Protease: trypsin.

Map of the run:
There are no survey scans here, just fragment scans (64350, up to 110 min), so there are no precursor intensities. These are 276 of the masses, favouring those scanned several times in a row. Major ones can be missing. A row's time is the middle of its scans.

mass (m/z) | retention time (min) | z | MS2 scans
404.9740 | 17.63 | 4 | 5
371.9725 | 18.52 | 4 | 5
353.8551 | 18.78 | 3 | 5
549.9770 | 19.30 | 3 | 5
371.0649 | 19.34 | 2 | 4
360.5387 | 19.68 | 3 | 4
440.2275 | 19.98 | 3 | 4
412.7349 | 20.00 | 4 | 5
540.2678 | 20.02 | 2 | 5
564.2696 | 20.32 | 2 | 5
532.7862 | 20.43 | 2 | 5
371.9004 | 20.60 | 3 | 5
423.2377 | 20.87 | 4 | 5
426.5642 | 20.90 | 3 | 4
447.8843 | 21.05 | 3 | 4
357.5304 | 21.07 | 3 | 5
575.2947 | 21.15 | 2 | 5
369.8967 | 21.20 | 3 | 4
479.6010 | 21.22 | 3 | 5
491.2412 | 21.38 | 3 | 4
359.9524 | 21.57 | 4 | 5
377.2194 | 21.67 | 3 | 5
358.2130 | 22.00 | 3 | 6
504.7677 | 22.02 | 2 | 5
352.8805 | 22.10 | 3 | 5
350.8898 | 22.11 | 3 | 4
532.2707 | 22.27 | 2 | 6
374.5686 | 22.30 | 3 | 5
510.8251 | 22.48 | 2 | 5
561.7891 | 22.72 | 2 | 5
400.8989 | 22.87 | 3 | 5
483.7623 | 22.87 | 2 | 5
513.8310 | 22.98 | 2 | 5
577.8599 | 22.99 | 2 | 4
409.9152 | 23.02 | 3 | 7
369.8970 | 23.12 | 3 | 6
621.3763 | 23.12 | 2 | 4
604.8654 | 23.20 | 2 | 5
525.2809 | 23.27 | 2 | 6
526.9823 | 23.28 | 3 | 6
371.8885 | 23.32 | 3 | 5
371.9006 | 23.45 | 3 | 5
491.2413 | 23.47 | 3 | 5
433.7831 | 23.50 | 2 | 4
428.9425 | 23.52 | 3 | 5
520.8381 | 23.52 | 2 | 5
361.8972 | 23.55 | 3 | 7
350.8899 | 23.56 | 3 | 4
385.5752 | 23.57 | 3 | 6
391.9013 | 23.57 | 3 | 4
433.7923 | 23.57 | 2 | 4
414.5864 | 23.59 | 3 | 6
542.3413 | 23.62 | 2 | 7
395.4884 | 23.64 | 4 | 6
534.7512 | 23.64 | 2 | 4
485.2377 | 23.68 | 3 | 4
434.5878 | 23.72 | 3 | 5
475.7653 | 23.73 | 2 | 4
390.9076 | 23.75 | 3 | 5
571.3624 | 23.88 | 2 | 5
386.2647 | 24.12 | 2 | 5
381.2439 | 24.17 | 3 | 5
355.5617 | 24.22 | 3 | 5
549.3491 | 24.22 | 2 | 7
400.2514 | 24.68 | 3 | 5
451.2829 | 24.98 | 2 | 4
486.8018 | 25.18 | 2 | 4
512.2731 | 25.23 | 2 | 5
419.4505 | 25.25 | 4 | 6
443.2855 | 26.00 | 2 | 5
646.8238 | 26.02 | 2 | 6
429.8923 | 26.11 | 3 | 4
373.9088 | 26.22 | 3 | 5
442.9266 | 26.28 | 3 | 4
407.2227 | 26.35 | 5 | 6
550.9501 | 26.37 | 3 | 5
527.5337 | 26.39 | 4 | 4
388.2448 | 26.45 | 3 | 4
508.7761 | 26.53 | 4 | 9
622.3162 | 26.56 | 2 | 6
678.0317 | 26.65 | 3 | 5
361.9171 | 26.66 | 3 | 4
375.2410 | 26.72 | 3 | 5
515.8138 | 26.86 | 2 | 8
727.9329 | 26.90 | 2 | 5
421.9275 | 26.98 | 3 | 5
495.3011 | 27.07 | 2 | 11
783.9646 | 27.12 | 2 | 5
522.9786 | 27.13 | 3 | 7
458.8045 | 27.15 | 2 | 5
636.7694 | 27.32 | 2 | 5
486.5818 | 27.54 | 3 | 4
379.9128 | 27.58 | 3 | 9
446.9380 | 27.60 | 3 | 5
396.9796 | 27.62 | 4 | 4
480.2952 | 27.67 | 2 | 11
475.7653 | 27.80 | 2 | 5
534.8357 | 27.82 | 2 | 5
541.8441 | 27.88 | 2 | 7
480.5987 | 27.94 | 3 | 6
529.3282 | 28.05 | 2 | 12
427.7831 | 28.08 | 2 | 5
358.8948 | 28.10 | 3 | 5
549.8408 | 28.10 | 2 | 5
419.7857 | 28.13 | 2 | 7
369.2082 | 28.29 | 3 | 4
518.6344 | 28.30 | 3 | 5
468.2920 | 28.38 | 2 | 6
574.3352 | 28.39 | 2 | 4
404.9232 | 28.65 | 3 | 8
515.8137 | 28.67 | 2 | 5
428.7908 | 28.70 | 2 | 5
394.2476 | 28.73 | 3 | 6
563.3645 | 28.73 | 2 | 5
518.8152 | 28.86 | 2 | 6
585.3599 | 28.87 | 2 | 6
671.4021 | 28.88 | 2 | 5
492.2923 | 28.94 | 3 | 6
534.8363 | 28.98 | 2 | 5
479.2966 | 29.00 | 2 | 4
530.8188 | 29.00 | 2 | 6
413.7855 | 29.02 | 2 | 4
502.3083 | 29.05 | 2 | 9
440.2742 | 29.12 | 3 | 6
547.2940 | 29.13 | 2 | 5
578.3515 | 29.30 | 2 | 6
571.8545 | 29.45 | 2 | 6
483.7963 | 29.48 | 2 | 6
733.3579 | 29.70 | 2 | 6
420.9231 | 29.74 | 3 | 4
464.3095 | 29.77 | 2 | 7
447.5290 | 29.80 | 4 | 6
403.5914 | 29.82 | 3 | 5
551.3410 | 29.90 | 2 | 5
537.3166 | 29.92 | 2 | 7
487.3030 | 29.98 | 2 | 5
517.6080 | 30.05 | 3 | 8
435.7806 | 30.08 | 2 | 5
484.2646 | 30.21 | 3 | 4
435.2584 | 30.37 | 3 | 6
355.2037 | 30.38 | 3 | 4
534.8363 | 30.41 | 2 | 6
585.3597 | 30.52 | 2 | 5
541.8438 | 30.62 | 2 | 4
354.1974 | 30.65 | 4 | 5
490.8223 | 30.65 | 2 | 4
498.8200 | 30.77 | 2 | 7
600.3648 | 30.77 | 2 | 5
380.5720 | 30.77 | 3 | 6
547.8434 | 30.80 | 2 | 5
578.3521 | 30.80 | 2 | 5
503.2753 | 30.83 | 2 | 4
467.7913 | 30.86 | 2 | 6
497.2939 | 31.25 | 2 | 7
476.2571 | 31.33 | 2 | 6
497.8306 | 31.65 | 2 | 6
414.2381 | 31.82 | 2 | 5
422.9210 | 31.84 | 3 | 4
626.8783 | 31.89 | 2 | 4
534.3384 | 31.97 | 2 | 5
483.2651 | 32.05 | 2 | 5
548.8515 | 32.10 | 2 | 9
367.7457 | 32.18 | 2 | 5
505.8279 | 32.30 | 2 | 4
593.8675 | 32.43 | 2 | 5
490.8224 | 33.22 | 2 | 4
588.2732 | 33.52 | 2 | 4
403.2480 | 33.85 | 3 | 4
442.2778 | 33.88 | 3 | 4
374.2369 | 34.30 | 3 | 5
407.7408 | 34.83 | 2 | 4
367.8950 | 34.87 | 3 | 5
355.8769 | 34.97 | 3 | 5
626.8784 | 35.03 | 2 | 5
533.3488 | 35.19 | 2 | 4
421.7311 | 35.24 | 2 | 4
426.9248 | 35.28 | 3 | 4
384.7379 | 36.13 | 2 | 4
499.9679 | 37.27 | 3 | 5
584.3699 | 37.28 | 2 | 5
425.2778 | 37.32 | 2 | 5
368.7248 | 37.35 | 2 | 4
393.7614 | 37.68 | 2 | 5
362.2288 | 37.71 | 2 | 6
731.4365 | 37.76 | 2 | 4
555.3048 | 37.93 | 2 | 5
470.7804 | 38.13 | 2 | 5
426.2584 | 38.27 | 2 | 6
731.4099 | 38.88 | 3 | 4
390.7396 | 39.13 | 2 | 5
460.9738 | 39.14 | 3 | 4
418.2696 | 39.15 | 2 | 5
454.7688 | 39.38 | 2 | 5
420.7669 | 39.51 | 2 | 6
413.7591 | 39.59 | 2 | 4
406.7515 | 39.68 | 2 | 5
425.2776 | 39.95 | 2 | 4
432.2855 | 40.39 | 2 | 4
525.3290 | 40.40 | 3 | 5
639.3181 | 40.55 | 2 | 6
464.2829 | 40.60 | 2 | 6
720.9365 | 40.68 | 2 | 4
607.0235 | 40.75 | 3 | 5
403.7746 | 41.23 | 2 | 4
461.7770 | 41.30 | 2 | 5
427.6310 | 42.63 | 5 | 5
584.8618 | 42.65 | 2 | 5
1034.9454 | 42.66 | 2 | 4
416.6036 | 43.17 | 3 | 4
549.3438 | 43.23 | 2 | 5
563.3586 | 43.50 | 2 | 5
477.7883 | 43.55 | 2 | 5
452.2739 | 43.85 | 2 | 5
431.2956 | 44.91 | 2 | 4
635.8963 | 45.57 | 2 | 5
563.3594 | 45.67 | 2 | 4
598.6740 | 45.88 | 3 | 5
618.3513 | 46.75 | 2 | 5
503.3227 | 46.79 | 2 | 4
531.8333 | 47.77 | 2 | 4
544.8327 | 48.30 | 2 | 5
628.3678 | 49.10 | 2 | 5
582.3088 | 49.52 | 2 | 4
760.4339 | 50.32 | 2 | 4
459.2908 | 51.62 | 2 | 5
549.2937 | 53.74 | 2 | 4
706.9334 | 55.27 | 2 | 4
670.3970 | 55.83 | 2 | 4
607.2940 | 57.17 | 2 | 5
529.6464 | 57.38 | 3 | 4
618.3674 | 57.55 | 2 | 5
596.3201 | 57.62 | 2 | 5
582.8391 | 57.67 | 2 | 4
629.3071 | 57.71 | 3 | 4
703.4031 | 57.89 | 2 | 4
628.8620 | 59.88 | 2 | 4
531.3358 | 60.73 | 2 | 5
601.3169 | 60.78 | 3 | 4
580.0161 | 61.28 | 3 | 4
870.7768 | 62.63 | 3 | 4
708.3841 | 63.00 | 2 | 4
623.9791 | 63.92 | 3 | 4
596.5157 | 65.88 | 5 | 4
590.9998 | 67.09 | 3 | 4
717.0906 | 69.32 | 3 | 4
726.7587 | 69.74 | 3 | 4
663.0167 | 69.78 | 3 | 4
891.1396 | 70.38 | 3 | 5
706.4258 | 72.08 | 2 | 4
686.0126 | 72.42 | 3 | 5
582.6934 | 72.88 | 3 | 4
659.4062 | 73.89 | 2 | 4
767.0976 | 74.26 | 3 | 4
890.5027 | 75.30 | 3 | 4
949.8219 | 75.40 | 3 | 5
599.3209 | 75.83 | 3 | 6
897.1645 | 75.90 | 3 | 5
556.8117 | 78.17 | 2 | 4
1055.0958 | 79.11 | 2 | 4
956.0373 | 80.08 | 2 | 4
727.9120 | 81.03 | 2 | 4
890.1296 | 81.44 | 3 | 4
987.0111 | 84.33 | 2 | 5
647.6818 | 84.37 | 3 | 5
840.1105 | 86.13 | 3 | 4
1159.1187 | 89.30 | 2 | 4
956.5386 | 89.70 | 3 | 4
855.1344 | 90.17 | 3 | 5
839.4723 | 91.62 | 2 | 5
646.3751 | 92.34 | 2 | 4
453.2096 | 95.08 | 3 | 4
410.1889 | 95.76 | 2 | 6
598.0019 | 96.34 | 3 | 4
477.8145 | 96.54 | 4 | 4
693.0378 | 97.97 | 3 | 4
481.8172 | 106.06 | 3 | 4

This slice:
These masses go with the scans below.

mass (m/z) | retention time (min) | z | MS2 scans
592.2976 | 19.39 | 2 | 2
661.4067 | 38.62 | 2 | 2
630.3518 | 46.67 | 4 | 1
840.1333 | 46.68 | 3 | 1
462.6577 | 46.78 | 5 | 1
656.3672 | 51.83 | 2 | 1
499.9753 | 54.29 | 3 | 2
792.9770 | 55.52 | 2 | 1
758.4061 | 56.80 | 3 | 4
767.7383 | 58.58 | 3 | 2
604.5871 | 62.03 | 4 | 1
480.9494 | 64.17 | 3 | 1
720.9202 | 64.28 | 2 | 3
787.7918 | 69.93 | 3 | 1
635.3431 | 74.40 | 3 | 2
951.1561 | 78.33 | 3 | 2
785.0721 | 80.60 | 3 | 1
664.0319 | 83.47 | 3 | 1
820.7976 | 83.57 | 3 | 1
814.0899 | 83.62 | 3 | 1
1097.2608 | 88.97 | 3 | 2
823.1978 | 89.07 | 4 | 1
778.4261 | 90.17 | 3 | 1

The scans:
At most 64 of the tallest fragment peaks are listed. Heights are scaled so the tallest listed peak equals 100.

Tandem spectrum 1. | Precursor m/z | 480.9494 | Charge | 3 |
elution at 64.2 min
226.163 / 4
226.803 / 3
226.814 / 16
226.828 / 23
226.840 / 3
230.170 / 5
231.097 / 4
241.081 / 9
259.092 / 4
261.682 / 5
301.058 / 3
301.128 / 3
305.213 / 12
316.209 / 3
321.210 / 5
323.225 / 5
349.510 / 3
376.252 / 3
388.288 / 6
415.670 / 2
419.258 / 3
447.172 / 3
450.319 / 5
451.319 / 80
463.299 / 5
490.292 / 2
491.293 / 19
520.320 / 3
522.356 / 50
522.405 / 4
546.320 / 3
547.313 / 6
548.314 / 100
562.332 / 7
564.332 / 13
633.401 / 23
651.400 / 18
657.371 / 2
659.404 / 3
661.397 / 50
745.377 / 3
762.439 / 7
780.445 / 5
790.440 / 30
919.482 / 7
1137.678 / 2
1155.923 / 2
Possible identities:
* [TMTpro]-WGIEEAK[TMTpro]: 0.99
Peak labels: 548.314 is b2; 451.319 is y1; 522.356 is y2; 661.397 is b3; 790.440 is b4; 633.401 is a3; 491.293 is b1; 651.400 is y3; 305.213 is tag ion; 241.081 is internal-EE-H2O; 919.482 is b5; 463.299 is a1; 780.445 is y4; 261.682 is y2^2; 259.092 is internal-EE; 226.163 is y1^2; 231.097 is internal-EE-CO; 520.320 is a2

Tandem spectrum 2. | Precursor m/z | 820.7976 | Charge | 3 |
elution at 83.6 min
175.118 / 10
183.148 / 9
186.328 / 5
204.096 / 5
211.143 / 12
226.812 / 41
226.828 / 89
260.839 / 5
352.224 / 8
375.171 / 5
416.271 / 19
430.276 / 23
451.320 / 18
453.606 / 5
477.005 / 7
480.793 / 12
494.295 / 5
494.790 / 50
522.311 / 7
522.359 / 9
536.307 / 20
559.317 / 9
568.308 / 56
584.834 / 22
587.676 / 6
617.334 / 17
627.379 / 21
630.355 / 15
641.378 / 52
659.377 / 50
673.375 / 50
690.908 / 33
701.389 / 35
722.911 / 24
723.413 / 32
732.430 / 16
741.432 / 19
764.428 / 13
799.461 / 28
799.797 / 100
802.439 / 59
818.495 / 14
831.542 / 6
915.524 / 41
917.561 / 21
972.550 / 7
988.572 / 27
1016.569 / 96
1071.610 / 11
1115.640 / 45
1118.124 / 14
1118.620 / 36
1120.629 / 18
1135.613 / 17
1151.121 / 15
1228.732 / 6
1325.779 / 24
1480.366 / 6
Possible identities:
* [TMTpro]-RLEGVEM[Oxidation]PLVTLTAAEALAR: 0.99
Peak labels: 1016.569 is y10; 802.439 is y8; 568.308 is b7^2; 494.790 is b6^2; 673.375 is b9^2; 1115.640 is y11; 915.524 is y9; 701.389 is y7; 723.413 is b10^2+i; 799.461 is prec-CH4SO^3; 988.572 is b6; 722.911 is b10^2; 1325.779 is y13; 430.276 is y4; 1135.613 is b7; 630.355 is y6; 764.428 is b11-H2O^2; 211.143 is internal-PL; 1071.610 is b7-CH4SO; 175.118 is y1; 183.148 is internal-PL-CO; 559.317 is y5; 352.224 is b3^2; 1228.732 is y12

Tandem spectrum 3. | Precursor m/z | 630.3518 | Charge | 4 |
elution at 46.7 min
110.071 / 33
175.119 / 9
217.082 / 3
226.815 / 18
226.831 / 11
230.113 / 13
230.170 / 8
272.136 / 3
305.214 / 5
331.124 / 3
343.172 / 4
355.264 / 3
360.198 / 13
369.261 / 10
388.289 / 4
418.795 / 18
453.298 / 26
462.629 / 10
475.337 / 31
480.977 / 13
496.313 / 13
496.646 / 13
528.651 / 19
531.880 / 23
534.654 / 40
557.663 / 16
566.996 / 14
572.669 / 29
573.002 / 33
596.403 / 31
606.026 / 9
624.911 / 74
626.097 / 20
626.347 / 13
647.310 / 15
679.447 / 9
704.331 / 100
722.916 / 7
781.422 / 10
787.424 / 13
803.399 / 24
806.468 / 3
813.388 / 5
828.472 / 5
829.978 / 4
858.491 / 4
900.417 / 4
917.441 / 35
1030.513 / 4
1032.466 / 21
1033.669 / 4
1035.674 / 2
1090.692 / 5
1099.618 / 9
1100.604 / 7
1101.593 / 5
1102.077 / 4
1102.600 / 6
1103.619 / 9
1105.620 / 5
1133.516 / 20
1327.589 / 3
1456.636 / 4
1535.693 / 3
Possible identities:
* [TMTpro]-K[TMTpro]VIIEGHTDNVGSAEANR: 0.99
Peak labels: 704.331 is y7; 624.911 is b6^2; 534.654 is b9^3; 917.441 is y9; 573.002 is b10^3+i; 110.071 is H immonium; 596.403 is b5^2; 475.337 is b3^2; 572.669 is b10^3; 803.399 is y8; 531.880 is b4^2; 1032.466 is y10; 1133.516 is y11; 626.097 is prec-NH3^4; 418.795 is b2^2; 647.310 is y6; 496.646 is b8^3+i; 626.347 is prec-NH3^4+i; 360.198 is y3; 496.313 is b8^3; 462.629 is b7^3; 369.261 is b1^2; 175.119 is y1; 305.214 is tag ion; 343.172 is y3-NH3; 1456.636 is y14; 858.491 is b10^2; 900.417 is y9-NH3; 217.082 is internal-TD; 272.136 is y2-NH3; 1327.589 is y13; 331.124 is internal-TDN

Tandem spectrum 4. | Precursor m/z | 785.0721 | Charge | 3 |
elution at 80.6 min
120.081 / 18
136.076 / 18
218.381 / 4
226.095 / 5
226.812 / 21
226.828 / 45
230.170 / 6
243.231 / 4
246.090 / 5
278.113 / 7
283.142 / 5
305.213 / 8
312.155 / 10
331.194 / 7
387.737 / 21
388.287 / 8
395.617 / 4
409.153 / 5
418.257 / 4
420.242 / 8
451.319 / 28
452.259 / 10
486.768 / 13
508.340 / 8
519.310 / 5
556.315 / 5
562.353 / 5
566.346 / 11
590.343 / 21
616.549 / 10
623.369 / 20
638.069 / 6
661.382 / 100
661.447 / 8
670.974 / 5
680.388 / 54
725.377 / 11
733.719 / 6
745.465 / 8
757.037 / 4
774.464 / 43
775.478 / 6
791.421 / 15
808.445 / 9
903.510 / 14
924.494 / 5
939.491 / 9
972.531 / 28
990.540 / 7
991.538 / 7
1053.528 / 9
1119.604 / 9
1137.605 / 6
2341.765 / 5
Possible identities:
* [TMTpro]-DVAAIESFYNMQGGDK[TMTpro]: 0.99
Peak labels: 661.382 is b4; 680.388 is y4; 774.464 is b5; 972.531 is b7-H2O; 451.319 is y1; 590.343 is b3; 623.369 is y3; 120.081 is F immonium; 136.076 is Y immonium; 791.421 is y5-NH3; 903.510 is b6; 566.346 is y2; 939.491 is y6; 1119.604 is b8-H2O; 1053.528 is y7; 808.445 is y5; 420.242 is b1; 305.213 is tag ion; 991.538 is b7+i; 278.113 is internal-YN; 990.540 is b7; 1137.605 is b8; 519.310 is b2; 409.153 is internal-YNM; 246.090 is internal-NM; 562.353 is a3

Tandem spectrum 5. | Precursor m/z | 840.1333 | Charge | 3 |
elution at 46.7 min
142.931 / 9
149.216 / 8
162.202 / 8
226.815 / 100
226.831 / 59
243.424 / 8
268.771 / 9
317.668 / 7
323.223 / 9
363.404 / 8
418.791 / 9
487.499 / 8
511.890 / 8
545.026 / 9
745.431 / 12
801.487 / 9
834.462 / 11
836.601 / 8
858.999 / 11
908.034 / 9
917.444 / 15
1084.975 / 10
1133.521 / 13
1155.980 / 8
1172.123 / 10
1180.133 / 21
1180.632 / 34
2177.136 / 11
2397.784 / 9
Same neutral mass as scan 3, at another charge and at about the same time. Recurring here: scan 3's b2^2, y9 and y11.
Possible identities:
* [TMTpro]-K[TMTpro]VIIEGHTDNVGSAEANR: 0.60
Peak labels: 917.444 is y9; 1133.521 is y11; 834.462 is prec-NH3^3; 418.791 is b2^2; 801.487 is b9^2; 908.034 is b11^2; 836.601 is b2

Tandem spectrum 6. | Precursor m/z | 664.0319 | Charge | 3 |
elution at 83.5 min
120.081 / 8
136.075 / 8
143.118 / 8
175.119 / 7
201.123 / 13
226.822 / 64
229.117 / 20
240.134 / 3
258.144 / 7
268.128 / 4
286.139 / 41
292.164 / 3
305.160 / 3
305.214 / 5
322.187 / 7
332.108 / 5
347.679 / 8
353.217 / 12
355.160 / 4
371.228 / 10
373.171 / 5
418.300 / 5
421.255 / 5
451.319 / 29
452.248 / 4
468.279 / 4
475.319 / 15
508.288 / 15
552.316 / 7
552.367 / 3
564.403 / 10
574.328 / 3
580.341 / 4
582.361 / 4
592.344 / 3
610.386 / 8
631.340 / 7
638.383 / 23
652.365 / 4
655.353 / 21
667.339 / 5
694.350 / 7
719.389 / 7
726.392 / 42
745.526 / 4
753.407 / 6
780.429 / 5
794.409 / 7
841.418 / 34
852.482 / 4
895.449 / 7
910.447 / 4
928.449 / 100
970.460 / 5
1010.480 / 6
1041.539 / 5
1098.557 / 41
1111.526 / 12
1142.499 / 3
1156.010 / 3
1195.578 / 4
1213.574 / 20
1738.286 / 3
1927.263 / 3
Possible identities:
* [TMTpro]-M[Oxidation]NQFEIDDLLK[TMTpro]: 0.90
Peak labels: 841.418 is b4; 451.319 is y1; 564.403 is y2; 120.081 is F immonium; 694.350 is b3; 970.460 is b5; 305.214 is tag ion; 452.248 is b1

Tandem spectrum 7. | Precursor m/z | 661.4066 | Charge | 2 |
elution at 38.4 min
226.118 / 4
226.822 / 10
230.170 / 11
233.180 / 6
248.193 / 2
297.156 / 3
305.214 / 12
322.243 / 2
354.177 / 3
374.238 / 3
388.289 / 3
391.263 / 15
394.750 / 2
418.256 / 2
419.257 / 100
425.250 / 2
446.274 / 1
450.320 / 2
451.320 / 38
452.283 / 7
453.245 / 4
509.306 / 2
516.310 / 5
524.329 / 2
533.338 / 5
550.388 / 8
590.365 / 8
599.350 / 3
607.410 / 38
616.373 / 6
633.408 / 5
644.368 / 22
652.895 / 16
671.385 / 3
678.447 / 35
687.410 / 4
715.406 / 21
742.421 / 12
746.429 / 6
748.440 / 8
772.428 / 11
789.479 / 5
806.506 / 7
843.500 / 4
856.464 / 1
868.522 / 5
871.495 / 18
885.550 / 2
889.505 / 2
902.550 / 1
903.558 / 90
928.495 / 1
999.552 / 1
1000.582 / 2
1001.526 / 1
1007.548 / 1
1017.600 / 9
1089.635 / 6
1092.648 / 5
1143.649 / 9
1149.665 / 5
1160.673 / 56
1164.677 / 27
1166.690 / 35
Possible identities:
* [TMTpro]-NPQAGVK[TMTpro]: 0.99
Peak labels: 419.257 is b1; 903.558 is y6; 451.320 is y1; 607.410 is y3; 678.447 is y4; 644.368 is b3; 715.406 is b4; 871.495 is b6; 652.895 is prec-NH3^2; 391.263 is a1; 305.214 is tag ion; 772.428 is b5; 550.388 is y2; 452.283 is y6^2; 806.506 is y5; 616.373 is a3; 516.310 is b2; 789.479 is y5-NH3; 843.500 is a6; 453.245 is internal-PQAGV; 226.118 is internal-PQ; 687.410 is a4; 354.177 is internal-PQAG; 297.156 is internal-PQA

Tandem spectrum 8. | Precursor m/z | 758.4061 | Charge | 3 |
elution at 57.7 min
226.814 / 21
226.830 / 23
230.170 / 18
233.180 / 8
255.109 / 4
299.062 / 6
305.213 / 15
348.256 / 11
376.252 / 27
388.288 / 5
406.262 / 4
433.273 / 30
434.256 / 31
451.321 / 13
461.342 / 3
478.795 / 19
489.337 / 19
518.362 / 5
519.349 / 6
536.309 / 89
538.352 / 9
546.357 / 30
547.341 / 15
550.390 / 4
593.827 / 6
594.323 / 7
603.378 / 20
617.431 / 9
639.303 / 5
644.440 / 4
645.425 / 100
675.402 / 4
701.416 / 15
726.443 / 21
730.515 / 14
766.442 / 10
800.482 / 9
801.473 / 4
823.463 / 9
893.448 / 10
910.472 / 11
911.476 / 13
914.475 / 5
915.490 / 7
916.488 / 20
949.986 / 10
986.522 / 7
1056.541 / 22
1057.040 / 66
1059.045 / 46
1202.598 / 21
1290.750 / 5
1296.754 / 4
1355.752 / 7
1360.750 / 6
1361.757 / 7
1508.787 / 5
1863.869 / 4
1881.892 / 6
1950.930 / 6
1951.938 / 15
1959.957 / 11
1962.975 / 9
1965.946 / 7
Possible identities:
* [TMTpro]-AINYGYTDDRVYSK[TMTpro]: 0.99
Peak labels: 536.309 is y6^2; 376.252 is b1; 1202.598 is b8; 603.378 is b3; 489.337 is b2; 478.795 is y5^2; 305.213 is tag ion; 701.416 is y3; 451.321 is y1; 348.256 is a1; 766.442 is b4; 800.482 is y4; 823.463 is b5; 538.352 is y2; 986.522 is b6; 593.827 is y7^2; 461.342 is a2

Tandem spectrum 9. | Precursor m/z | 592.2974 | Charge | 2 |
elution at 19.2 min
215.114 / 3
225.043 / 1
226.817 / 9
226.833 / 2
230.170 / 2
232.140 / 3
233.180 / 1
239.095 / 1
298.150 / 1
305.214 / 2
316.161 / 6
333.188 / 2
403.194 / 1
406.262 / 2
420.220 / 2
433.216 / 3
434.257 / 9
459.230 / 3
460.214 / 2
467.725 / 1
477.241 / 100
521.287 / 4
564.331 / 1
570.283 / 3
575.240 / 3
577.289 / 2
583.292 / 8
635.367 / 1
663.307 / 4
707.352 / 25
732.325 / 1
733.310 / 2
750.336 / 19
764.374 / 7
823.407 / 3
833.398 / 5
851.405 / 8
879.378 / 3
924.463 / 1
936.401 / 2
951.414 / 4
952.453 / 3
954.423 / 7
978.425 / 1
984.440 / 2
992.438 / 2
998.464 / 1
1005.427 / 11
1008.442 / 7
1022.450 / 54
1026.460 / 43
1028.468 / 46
Possible identities:
* [TMTpro]-ESADGSTGR: 0.99
Peak labels: 477.241 is y5; 707.352 is b4; 750.336 is y8; 434.257 is b1; 851.405 is b6; 583.292 is prec-H2O^2; 764.374 is b5; 316.161 is y3-NH3; 833.398 is b6-H2O; 521.287 is b2; 663.307 is y7; 952.453 is b7; 459.230 is y5-H2O; 215.114 is y2-NH3; 232.140 is y2; 575.240 is y6-NH3; 823.407 is a6; 420.220 is y4; 333.188 is y3; 305.214 is tag ion; 460.214 is y5-NH3; 406.262 is a1; 733.310 is y8-NH3; 924.463 is a7; 732.325 is y8-H2O; 564.331 is a3; 403.194 is y4-NH3

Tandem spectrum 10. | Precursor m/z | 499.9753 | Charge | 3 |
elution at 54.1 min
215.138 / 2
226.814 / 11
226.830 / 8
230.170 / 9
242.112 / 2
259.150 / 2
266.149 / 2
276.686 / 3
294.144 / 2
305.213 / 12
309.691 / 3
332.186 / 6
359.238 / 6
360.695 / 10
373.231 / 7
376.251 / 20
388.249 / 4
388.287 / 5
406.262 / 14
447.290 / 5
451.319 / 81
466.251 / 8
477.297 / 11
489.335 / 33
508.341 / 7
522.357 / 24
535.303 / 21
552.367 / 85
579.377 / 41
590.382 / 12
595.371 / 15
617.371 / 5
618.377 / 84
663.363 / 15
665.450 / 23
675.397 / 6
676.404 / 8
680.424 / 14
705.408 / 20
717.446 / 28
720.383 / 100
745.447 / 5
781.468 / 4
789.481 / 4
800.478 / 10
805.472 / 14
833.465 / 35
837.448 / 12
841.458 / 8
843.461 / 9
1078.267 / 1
Possible identities:
* [TMTpro]-TEQGLITK[TMTpro]: 0.99
Peak labels: 720.383 is b4; 552.367 is y2; 451.319 is y1; 833.465 is b5; 665.450 is y3; 535.303 is b2; 663.363 is b3; 406.262 is b1; 805.472 is a5; 305.213 is tag ion; 276.686 is y2^2; 215.138 is internal-IT

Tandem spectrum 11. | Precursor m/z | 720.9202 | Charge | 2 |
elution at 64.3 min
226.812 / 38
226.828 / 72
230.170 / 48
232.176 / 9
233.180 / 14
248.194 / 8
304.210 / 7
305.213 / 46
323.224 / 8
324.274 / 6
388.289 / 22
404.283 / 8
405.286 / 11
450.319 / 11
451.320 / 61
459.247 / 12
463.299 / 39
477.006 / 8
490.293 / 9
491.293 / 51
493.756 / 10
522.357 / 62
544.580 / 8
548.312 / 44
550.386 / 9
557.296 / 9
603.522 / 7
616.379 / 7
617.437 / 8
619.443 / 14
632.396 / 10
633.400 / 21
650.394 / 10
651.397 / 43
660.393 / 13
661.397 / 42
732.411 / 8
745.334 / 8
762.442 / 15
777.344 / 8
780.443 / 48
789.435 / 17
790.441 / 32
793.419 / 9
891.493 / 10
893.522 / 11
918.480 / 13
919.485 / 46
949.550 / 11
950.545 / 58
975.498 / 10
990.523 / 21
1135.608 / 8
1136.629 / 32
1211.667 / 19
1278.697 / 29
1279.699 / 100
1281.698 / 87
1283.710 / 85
Same neutral mass as scan 1, in a different charge state and at about the same time. The peaks in common include that scan's b2, b3, b4, b5, y1, y2, y3 and y4.
Possible identities:
* [TMTpro]-WGIEEAK[TMTpro]: 0.99
Peak labels: 522.357 is y2; 451.320 is y1; 950.545 is y6; 491.293 is b1; 780.443 is y4; 305.213 is tag ion; 919.485 is b5; 548.312 is b2; 651.397 is y3; 661.397 is b3; 463.299 is a1; 790.441 is b4; 990.523 is b6; 633.400 is a3; 762.442 is y4-H2O; 893.522 is y5; 891.493 is a5

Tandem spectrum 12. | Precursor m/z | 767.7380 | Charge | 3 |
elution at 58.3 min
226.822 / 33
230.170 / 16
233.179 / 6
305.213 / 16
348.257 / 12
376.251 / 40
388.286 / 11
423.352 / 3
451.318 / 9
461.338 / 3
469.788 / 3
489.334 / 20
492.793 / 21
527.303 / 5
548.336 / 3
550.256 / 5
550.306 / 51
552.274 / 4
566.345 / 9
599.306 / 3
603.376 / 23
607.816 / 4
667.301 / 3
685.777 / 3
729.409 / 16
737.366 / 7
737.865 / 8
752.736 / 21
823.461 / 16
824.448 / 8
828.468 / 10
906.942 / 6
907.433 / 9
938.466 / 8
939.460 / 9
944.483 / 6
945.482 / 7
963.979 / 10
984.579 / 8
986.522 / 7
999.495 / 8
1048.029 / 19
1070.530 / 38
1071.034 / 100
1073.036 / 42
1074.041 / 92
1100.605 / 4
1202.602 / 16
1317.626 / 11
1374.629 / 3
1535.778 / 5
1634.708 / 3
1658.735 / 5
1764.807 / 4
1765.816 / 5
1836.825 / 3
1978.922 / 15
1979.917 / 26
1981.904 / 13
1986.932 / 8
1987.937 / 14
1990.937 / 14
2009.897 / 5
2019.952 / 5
Relative to scan 8, the neutral mass is about 28.00 Da heavier. Shared peaks include that scan's b1, b2, b3, b5, b6, b8 and y1. Moved by the same mass, divided by the ion's charge: that scan's y2 to 566.345, y3 to 729.409, y4 to 828.468, y5^2 to 492.793, y6^2 to 550.306.
Possible identities:
* [TMTpro]-AINYGYTDDRVYS[Formyl]K[TMTpro]: 0.90
Peak labels: 550.306 is y6^2; 376.251 is b1; 603.376 is b3; 492.793 is y5^2; 489.334 is b2; 729.409 is y3; 823.461 is b5; 1202.602 is b8; 305.213 is tag ion; 348.257 is a1; 1317.626 is b9; 828.468 is y4; 451.318 is y1; 566.345 is y2; 737.865 is b10^2+i; 984.579 is y5; 986.522 is b6; 737.366 is b10^2; 906.942 is y12^2; 1535.778 is y10; 607.816 is y7^2; 548.336 is y2-H2O; 599.306 is y7-NH3^2; 461.338 is a2

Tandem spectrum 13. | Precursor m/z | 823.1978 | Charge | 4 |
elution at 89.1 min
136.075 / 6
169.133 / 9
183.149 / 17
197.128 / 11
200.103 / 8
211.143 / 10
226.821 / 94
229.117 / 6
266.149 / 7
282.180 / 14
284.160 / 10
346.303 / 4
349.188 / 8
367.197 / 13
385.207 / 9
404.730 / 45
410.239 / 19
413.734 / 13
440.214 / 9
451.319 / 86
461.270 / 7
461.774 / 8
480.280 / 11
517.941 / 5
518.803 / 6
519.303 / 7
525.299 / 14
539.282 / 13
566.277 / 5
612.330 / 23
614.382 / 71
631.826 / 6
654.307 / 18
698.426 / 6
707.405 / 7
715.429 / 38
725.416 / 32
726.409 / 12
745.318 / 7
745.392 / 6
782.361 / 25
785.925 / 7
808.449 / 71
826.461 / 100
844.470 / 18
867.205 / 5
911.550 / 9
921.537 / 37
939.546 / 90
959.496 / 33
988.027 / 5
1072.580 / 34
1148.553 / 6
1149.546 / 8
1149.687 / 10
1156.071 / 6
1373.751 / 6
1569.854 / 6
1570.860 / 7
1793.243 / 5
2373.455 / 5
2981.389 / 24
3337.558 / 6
Possible identities:
* [TMTpro]-GYSLTIPIAQEDGAPVSTILDETYK[TMTpro]: 0.99
Peak labels: 826.461 is b5; 939.546 is b6; 451.319 is y1; 614.382 is y2; 808.449 is b5-H2O; 715.429 is y3; 921.537 is b6-H2O; 1072.580 is y6; 959.496 is y5; 725.416 is b4; 612.330 is b3; 410.239 is internal-PIAQ; 654.307 is internal-PIAQED; 844.470 is y4; 183.149 is internal-IP-CO; 525.299 is b2; 282.180 is internal-PIA; 539.282 is internal-PIAQE; 413.734 is y4-H2O^2; 197.128 is internal-PV; 211.143 is internal-IP; 284.160 is internal-PVS; 1149.687 is b8; 385.207 is internal-PVST; 169.133 is internal-PV-CO; 911.550 is a6; 200.103 is internal-AQ; 266.149 is internal-PVS-H2O; 1570.860 is y11+i; 707.405 is b4-H2O; 136.075 is Y immonium; 229.117 is internal-LD; 1569.854 is y11; 1373.751 is y9

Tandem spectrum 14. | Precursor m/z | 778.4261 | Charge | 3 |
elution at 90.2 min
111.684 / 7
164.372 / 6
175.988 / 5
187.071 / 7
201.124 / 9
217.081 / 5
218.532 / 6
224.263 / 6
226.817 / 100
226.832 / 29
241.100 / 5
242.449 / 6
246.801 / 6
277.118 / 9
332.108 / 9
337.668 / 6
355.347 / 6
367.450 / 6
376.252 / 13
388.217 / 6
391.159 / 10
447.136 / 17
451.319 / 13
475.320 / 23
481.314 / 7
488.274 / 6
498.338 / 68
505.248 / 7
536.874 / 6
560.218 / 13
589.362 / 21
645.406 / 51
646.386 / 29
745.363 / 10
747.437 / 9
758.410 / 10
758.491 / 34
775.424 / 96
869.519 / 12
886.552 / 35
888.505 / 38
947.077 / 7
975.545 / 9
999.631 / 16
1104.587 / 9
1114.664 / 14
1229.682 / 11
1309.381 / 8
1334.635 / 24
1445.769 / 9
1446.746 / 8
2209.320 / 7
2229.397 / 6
Possible identities:
* [TMTpro]-AVNGELSEDDIQLFPLLR: 0.99
Peak labels: 775.424 is b5; 498.338 is y4; 645.406 is y5; 888.505 is b6; 886.552 is y7; 758.491 is y6; 646.386 is b4; 1334.635 is b10; 475.320 is b2; 589.362 is b3; 447.136 is internal-SEDD; 999.631 is y8; 1114.664 is y9; 376.252 is b1; 869.519 is y7-NH3; 1229.682 is y10; 758.410 is b5-NH3; 975.545 is b7; 1104.587 is b8; 332.108 is internal-SED; 201.124 is internal-LS; 747.437 is a5; 1445.769 is y12; 481.314 is y4-NH3; 187.071 is internal-GE; 217.081 is internal-SE

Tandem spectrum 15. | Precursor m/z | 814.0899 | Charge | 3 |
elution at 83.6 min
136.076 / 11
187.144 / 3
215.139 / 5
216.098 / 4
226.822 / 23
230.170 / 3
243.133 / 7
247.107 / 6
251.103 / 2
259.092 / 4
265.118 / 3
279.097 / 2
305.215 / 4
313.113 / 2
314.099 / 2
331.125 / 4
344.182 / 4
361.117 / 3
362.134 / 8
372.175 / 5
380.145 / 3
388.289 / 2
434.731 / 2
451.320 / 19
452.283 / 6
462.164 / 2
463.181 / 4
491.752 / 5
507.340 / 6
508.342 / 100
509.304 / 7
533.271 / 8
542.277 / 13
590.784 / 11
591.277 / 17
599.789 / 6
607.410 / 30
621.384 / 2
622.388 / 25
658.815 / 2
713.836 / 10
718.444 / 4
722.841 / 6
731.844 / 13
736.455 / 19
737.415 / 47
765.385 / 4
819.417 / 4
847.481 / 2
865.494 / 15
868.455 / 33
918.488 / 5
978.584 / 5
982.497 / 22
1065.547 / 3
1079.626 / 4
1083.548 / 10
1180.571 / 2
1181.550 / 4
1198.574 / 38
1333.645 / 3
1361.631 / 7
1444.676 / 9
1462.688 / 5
Possible identities:
* [TMTpro]-FGIDMNTDYTLEEVGK[TMTpro]: 0.99
Peak labels: 508.342 is y2; 737.415 is b4; 1198.574 is b8; 868.455 is b5; 607.410 is y3; 622.388 is b3; 982.497 is b6; 736.455 is y4; 451.320 is y1; 865.494 is y5; 136.076 is Y immonium; 1083.548 is b7; 1444.676 is b10-H2O; 362.134 is internal-TDY-H2O; 243.133 is internal-LE; 509.304 is b2; 1361.631 is b9; 452.283 is b1; 247.107 is internal-YT-H2O; 978.584 is y6; 215.139 is internal-TL; 1462.688 is b10; 372.175 is internal-LEE; 259.092 is internal-EE; 718.444 is y4-H2O; 305.215 is tag ion; 331.125 is internal-NTD; 344.182 is internal-TLE; 1079.626 is y7; 216.098 is internal-NT; 1181.550 is b8-NH3; 1333.645 is a9; 380.145 is internal-TDY; 265.118 is internal-YT; 361.117 is internal-DMN; 187.144 is internal-TL-CO; 279.097 is internal-DY; 847.481 is y5-H2O; 251.103 is internal-DY-CO; 1180.571 is b8-H2O; 313.113 is internal-NTD-H2O; 462.164 is internal-DMNT

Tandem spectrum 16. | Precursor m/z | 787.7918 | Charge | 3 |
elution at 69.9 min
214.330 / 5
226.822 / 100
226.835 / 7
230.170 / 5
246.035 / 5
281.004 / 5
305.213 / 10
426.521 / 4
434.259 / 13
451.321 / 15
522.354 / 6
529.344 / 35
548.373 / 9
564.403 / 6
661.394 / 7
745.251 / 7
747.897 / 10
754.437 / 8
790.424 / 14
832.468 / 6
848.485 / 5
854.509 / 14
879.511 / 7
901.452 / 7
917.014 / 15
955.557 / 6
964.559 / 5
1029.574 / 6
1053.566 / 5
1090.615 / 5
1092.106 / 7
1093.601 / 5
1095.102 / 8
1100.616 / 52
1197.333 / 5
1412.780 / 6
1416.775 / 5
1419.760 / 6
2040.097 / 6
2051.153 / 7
Possible identities:
* [TMTpro]-EIGGEPSK[TMTpro]TPLDLQLR: 0.90
Peak labels: 529.344 is y4; 917.014 is b12^2; 854.509 is y7; 790.424 is b5; 434.259 is b1; 305.213 is tag ion; 754.437 is b9^2; 661.394 is b4; 879.511 is y13^2; 955.557 is y8; 964.559 is y15^2

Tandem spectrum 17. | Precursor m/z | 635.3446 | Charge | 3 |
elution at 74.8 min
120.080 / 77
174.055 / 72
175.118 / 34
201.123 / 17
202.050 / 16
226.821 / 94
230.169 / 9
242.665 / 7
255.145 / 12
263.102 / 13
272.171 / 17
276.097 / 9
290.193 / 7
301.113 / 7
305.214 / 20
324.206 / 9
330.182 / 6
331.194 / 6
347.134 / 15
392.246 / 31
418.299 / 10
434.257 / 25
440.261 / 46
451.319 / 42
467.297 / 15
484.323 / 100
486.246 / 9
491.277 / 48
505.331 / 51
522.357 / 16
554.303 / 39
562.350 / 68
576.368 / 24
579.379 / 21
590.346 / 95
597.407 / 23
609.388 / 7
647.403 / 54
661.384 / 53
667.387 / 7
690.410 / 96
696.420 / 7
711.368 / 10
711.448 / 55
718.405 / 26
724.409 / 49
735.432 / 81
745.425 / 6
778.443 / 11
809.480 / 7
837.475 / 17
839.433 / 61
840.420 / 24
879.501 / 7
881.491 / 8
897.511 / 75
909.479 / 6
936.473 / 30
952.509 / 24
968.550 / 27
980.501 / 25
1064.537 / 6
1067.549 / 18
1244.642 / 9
Possible identities:
* [TMTpro]-EGVAGW[Dioxidation]AGENLPLVR: 0.90
Peak labels: 484.323 is y4; 690.410 is a5; 590.346 is b3; 897.511 is y8; 562.350 is a3; 711.448 is y6; 661.384 is b4; 491.277 is b2; 175.118 is y1; 936.473 is b6; 968.550 is y9; 718.405 is b5; 434.257 is b1; 952.509 is prec^2; 597.407 is y5; 305.214 is tag ion; 347.134 is internal-AGW[Dioxidation]; 467.297 is y4-NH3; 301.113 is internal-GEN; 242.665 is y4^2; 879.501 is y8-H2O; 1064.537 is b8

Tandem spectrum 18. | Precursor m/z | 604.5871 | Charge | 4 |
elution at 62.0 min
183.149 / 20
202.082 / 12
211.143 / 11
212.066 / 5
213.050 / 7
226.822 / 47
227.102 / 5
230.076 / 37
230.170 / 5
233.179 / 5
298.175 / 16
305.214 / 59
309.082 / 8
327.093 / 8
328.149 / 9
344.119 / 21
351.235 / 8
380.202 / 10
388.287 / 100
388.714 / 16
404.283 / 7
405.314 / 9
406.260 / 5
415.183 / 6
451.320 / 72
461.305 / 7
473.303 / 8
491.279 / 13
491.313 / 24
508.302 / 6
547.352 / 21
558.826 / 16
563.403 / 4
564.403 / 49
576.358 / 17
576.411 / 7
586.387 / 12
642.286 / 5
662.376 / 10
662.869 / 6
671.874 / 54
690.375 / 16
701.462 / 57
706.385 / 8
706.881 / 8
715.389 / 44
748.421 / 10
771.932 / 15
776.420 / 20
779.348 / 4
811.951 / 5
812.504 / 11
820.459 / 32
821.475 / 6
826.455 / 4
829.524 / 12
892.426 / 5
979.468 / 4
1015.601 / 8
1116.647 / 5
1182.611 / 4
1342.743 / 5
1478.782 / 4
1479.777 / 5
Possible identities:
* NDNK[TMTpro]PLSPETWQHLK[TMTpro]: 0.99
Peak labels: 451.320 is y1; 305.214 is tag ion; 701.462 is y3; 671.874 is y8^2; 564.403 is y2; 715.389 is y9^2; 230.076 is b2; 820.459 is y11^2; 344.119 is b3; 547.352 is internal-NK[TMTpro]; 183.149 is internal-PL-CO; 776.420 is b4; 558.826 is y6^2; 388.714 is b4^2; 298.175 is internal-PLS; 771.932 is y10^2; 829.524 is y4; 202.082 is a2; 211.143 is internal-PL; 748.421 is a4; 662.376 is internal-DNK[TMTpro]; 380.202 is b4-NH3^2; 328.149 is internal-PET; 351.235 is y3^2; 327.093 is b3-NH3; 1015.601 is y5; 706.881 is y9-NH3^2; 706.385 is y9-H2O^2; 213.050 is b2-NH3; 415.183 is internal-SPET; 662.869 is y8-H2O^2; 508.302 is y5^2; 642.286 is internal-PETWQ; 811.951 is y11-NH3^2; 1116.647 is y6; 227.102 is internal-PE; 1342.743 is y8; 212.066 is b2-H2O; 779.348 is internal-PETWQH

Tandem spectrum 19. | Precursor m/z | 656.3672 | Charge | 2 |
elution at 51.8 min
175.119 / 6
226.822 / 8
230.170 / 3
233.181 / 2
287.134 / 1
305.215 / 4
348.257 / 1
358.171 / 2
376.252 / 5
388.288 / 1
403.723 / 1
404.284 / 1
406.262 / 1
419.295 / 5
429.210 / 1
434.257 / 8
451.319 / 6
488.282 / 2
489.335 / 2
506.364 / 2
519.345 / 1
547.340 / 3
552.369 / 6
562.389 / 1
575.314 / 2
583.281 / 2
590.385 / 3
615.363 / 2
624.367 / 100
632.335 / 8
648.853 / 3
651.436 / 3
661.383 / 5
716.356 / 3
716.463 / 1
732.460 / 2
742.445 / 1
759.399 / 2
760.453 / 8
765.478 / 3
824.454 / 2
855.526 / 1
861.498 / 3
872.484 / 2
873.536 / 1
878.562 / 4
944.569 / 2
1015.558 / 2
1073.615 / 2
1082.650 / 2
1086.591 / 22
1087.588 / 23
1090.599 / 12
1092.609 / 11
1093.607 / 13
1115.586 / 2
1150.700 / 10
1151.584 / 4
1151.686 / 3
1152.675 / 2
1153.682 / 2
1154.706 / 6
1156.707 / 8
Possible identities:
* [TMTpro]-ALTM[Oxidation]SLAER: 0.90
Peak labels: 624.367 is prec-CH4SO^2; 760.453 is b5-CH4SO; 175.119 is y1; 376.252 is b1; 305.215 is tag ion; 590.385 is b3; 489.335 is b2; 872.484 is y8-CH4SO; 358.171 is y3-NH3; 1073.615 is b8-CH4SO; 944.569 is b7-CH4SO; 575.314 is y5; 759.399 is y7-CH4SO; 488.282 is y4; 824.454 is b5; 348.257 is a1; 873.536 is b6-CH4SO; 562.389 is a3; 287.134 is y2-NH3

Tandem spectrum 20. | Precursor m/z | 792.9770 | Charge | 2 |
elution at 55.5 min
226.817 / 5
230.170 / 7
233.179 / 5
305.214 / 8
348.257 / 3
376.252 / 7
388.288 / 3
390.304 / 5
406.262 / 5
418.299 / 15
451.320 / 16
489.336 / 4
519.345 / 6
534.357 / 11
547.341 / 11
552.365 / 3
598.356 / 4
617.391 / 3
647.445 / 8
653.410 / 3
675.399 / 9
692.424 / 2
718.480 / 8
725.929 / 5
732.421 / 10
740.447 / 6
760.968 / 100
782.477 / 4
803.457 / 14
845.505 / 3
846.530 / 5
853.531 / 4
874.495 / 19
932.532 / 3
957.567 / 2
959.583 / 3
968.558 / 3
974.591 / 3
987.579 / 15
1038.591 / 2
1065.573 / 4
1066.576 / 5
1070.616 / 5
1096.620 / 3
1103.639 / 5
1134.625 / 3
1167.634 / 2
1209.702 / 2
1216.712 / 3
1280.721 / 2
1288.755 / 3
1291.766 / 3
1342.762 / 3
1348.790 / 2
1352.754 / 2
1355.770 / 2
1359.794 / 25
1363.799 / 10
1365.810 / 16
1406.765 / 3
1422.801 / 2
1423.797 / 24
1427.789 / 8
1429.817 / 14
Possible identities:
* [TMTpro]-AIQDISTTK[TMTpro]: 0.99
Peak labels: 451.320 is y1; 534.357 is y2-H2O; 732.421 is b4; 305.214 is tag ion; 376.252 is b1; 740.447 is y4; 489.336 is b2; 853.531 is y5; 1134.625 is b8; 932.532 is b6; 653.410 is y3; 348.257 is a1; 552.365 is y2; 617.391 is b3; 845.505 is b5; 1096.620 is y7; 968.558 is y6; 1209.702 is y8
Looks chimeric with: [TMTpro]-LEQQALM[Oxidation]K[TMTpro]/2 at m/z 792.97, with 547.341 is b2; 598.356 is y2; 675.399 is b3; 782.477 is y4; 803.457 is b4; 874.495 is b5; 987.579 is b6; 1038.591 is y6; 1167.634 is y7

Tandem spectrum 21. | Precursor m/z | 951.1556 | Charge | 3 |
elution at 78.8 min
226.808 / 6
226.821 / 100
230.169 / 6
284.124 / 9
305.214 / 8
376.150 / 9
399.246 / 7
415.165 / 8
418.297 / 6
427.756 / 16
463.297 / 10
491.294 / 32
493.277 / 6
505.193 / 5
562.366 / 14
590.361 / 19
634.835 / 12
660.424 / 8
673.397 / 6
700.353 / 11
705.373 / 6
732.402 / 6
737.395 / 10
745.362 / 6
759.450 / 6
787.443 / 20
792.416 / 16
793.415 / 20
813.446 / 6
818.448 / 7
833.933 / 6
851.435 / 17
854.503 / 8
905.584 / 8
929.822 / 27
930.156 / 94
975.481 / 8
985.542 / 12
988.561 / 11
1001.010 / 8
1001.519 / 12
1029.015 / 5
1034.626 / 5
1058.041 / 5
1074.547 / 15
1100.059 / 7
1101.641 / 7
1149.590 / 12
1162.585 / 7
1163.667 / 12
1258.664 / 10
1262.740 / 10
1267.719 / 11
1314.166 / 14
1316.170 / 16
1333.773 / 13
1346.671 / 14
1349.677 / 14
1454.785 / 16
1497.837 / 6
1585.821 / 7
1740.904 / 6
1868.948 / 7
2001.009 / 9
Possible identities:
* [TMTpro]-WVM[Oxidation]NPYDEYAVEEANK[TMTpro]LR: 0.99
Peak labels: 491.294 is b1; 929.822 is prec-CH4SO^3; 787.443 is b4-CH4SO; 590.361 is b2; 851.435 is b4; 562.366 is a2; 1333.773 is y9; 1163.667 is y7; 1001.519 is y14^2+i; 1262.740 is y8; 737.395 is b3; 463.297 is a1; 2001.009 is y14; 376.150 is internal-PYD; 305.214 is tag ion; 1001.010 is y14^2; 905.584 is y5; 1162.585 is b7-CH4SO; 813.446 is y11^2; 673.397 is b3-CH4SO; 1740.904 is y12; 505.193 is internal-PYDE; 1034.626 is y6; 1058.041 is y15^2

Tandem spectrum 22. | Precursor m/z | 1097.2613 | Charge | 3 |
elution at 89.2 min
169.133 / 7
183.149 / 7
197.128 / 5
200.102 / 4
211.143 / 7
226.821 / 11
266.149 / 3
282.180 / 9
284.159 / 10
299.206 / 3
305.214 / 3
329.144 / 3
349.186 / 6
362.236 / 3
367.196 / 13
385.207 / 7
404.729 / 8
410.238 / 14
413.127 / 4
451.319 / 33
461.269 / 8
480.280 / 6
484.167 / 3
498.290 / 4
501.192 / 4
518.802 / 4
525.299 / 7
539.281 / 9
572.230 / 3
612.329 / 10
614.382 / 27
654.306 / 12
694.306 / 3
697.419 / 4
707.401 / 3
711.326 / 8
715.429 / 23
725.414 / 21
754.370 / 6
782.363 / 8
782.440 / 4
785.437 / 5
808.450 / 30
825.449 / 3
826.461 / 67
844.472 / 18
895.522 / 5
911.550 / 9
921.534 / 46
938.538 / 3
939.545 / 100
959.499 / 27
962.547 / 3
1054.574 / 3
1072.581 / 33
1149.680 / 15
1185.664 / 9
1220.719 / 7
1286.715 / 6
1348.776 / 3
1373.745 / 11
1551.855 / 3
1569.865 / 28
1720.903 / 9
Same neutral mass as scan 13, in a different charge state and at about the same time. Shared peaks include scan 13's y1, y2, y3, y4, y5, y6, y9 and y11.
Possible identities:
* [TMTpro]-GYSLTIPIAQEDGAPVSTILDETYK[TMTpro]: 0.99
Peak labels: 939.545 is b6; 826.461 is b5; 921.534 is b6-H2O; 1072.581 is y6; 451.319 is y1; 808.450 is b5-H2O; 1569.865 is y11; 959.499 is y5; 614.382 is y2; 715.429 is y3; 725.414 is b4; 844.472 is y4; 1149.680 is b8; 410.238 is internal-PIAQ; 654.306 is internal-PIAQED; 1373.745 is y9; 612.329 is b3; 284.159 is internal-PVS; 911.550 is a6; 282.180 is internal-PIA; 1185.664 is y7; 539.281 is internal-PIAQE; 1720.903 is b14; 211.143 is internal-IP; 1220.719 is b9; 183.149 is internal-IP-CO; 169.133 is internal-PV-CO; 385.207 is internal-PVST; 525.299 is b2; 1286.715 is y8; 197.128 is internal-PV; 785.437 is y11^2; 697.419 is y3-H2O; 498.290 is internal-PVSTI; 200.102 is internal-AQ; 1348.776 is b10; 266.149 is internal-PVS-H2O; 1054.574 is y6-H2O; 1551.855 is y11-H2O; 707.401 is b4-H2O; 305.214 is tag ion; 329.144 is internal-AQE; 362.236 is b1

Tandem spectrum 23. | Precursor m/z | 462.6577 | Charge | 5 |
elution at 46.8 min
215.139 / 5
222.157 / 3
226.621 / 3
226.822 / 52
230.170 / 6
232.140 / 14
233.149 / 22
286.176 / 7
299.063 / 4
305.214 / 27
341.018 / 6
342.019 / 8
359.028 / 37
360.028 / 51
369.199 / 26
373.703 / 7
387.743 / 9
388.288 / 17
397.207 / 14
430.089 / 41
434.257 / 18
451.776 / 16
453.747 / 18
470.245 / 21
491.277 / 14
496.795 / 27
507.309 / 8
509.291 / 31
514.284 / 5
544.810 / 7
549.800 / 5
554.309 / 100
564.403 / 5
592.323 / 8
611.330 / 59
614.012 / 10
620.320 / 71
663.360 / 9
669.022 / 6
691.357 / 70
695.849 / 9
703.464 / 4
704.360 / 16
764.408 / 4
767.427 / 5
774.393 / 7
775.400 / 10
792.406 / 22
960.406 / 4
Possible identities:
* [TMTpro]-IAREFADNADK[TMTpro]THGR: 0.99
Peak labels: 554.309 is b7^2; 611.330 is b8^2; 509.291 is y6^2; 305.214 is tag ion; 496.795 is b6^2; 369.199 is y3; 470.245 is y4; 451.776 is y5^2; 704.360 is b10^2; 232.140 is y2; 614.012 is b11^3; 387.743 is b4^2; 695.849 is b10-NH3^2; 544.810 is y7^2; 226.621 is y4-H2O^2

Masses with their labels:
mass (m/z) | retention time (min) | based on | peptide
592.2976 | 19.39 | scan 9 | [TMTpro]-ESADGSTGR
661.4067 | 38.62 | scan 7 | [TMTpro]-NPQAGVK[TMTpro]
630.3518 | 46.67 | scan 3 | [TMTpro]-K[TMTpro]VIIEGHTDNVGSAEANR
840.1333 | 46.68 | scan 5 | [TMTpro]-K[TMTpro]VIIEGHTDNVGSAEANR (uncertain)
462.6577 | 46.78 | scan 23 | [TMTpro]-IAREFADNADK[TMTpro]THGR
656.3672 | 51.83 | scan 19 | [TMTpro]-ALTM[Oxidation]SLAER
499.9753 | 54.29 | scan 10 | [TMTpro]-TEQGLITK[TMTpro]
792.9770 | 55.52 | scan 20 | [TMTpro]-AIQDISTTK[TMTpro]
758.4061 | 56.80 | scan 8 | [TMTpro]-AINYGYTDDRVYSK[TMTpro]
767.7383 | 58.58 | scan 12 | [TMTpro]-AINYGYTDDRVYS[Formyl]K[TMTpro]
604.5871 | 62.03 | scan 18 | NDNK[TMTpro]PLSPETWQHLK[TMTpro]
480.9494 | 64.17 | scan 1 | [TMTpro]-WGIEEAK[TMTpro]
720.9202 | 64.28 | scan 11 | [TMTpro]-WGIEEAK[TMTpro]
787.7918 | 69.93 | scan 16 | [TMTpro]-EIGGEPSK[TMTpro]TPLDLQLR
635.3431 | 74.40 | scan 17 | [TMTpro]-EGVAGW[Dioxidation]AGENLPLVR
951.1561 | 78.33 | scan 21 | [TMTpro]-WVM[Oxidation]NPYDEYAVEEANK[TMTpro]LR
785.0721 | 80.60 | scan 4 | [TMTpro]-DVAAIESFYNMQGGDK[TMTpro]
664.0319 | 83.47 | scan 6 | [TMTpro]-M[Oxidation]NQFEIDDLLK[TMTpro]
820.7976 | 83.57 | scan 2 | [TMTpro]-RLEGVEM[Oxidation]PLVTLTAAEALAR
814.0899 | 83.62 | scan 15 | [TMTpro]-FGIDMNTDYTLEEVGK[TMTpro]
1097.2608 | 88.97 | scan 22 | [TMTpro]-GYSLTIPIAQEDGAPVSTILDETYK[TMTpro]
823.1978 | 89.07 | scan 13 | [TMTpro]-GYSLTIPIAQEDGAPVSTILDETYK[TMTpro]
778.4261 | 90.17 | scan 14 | [TMTpro]-AVNGELSEDDIQLFPLLR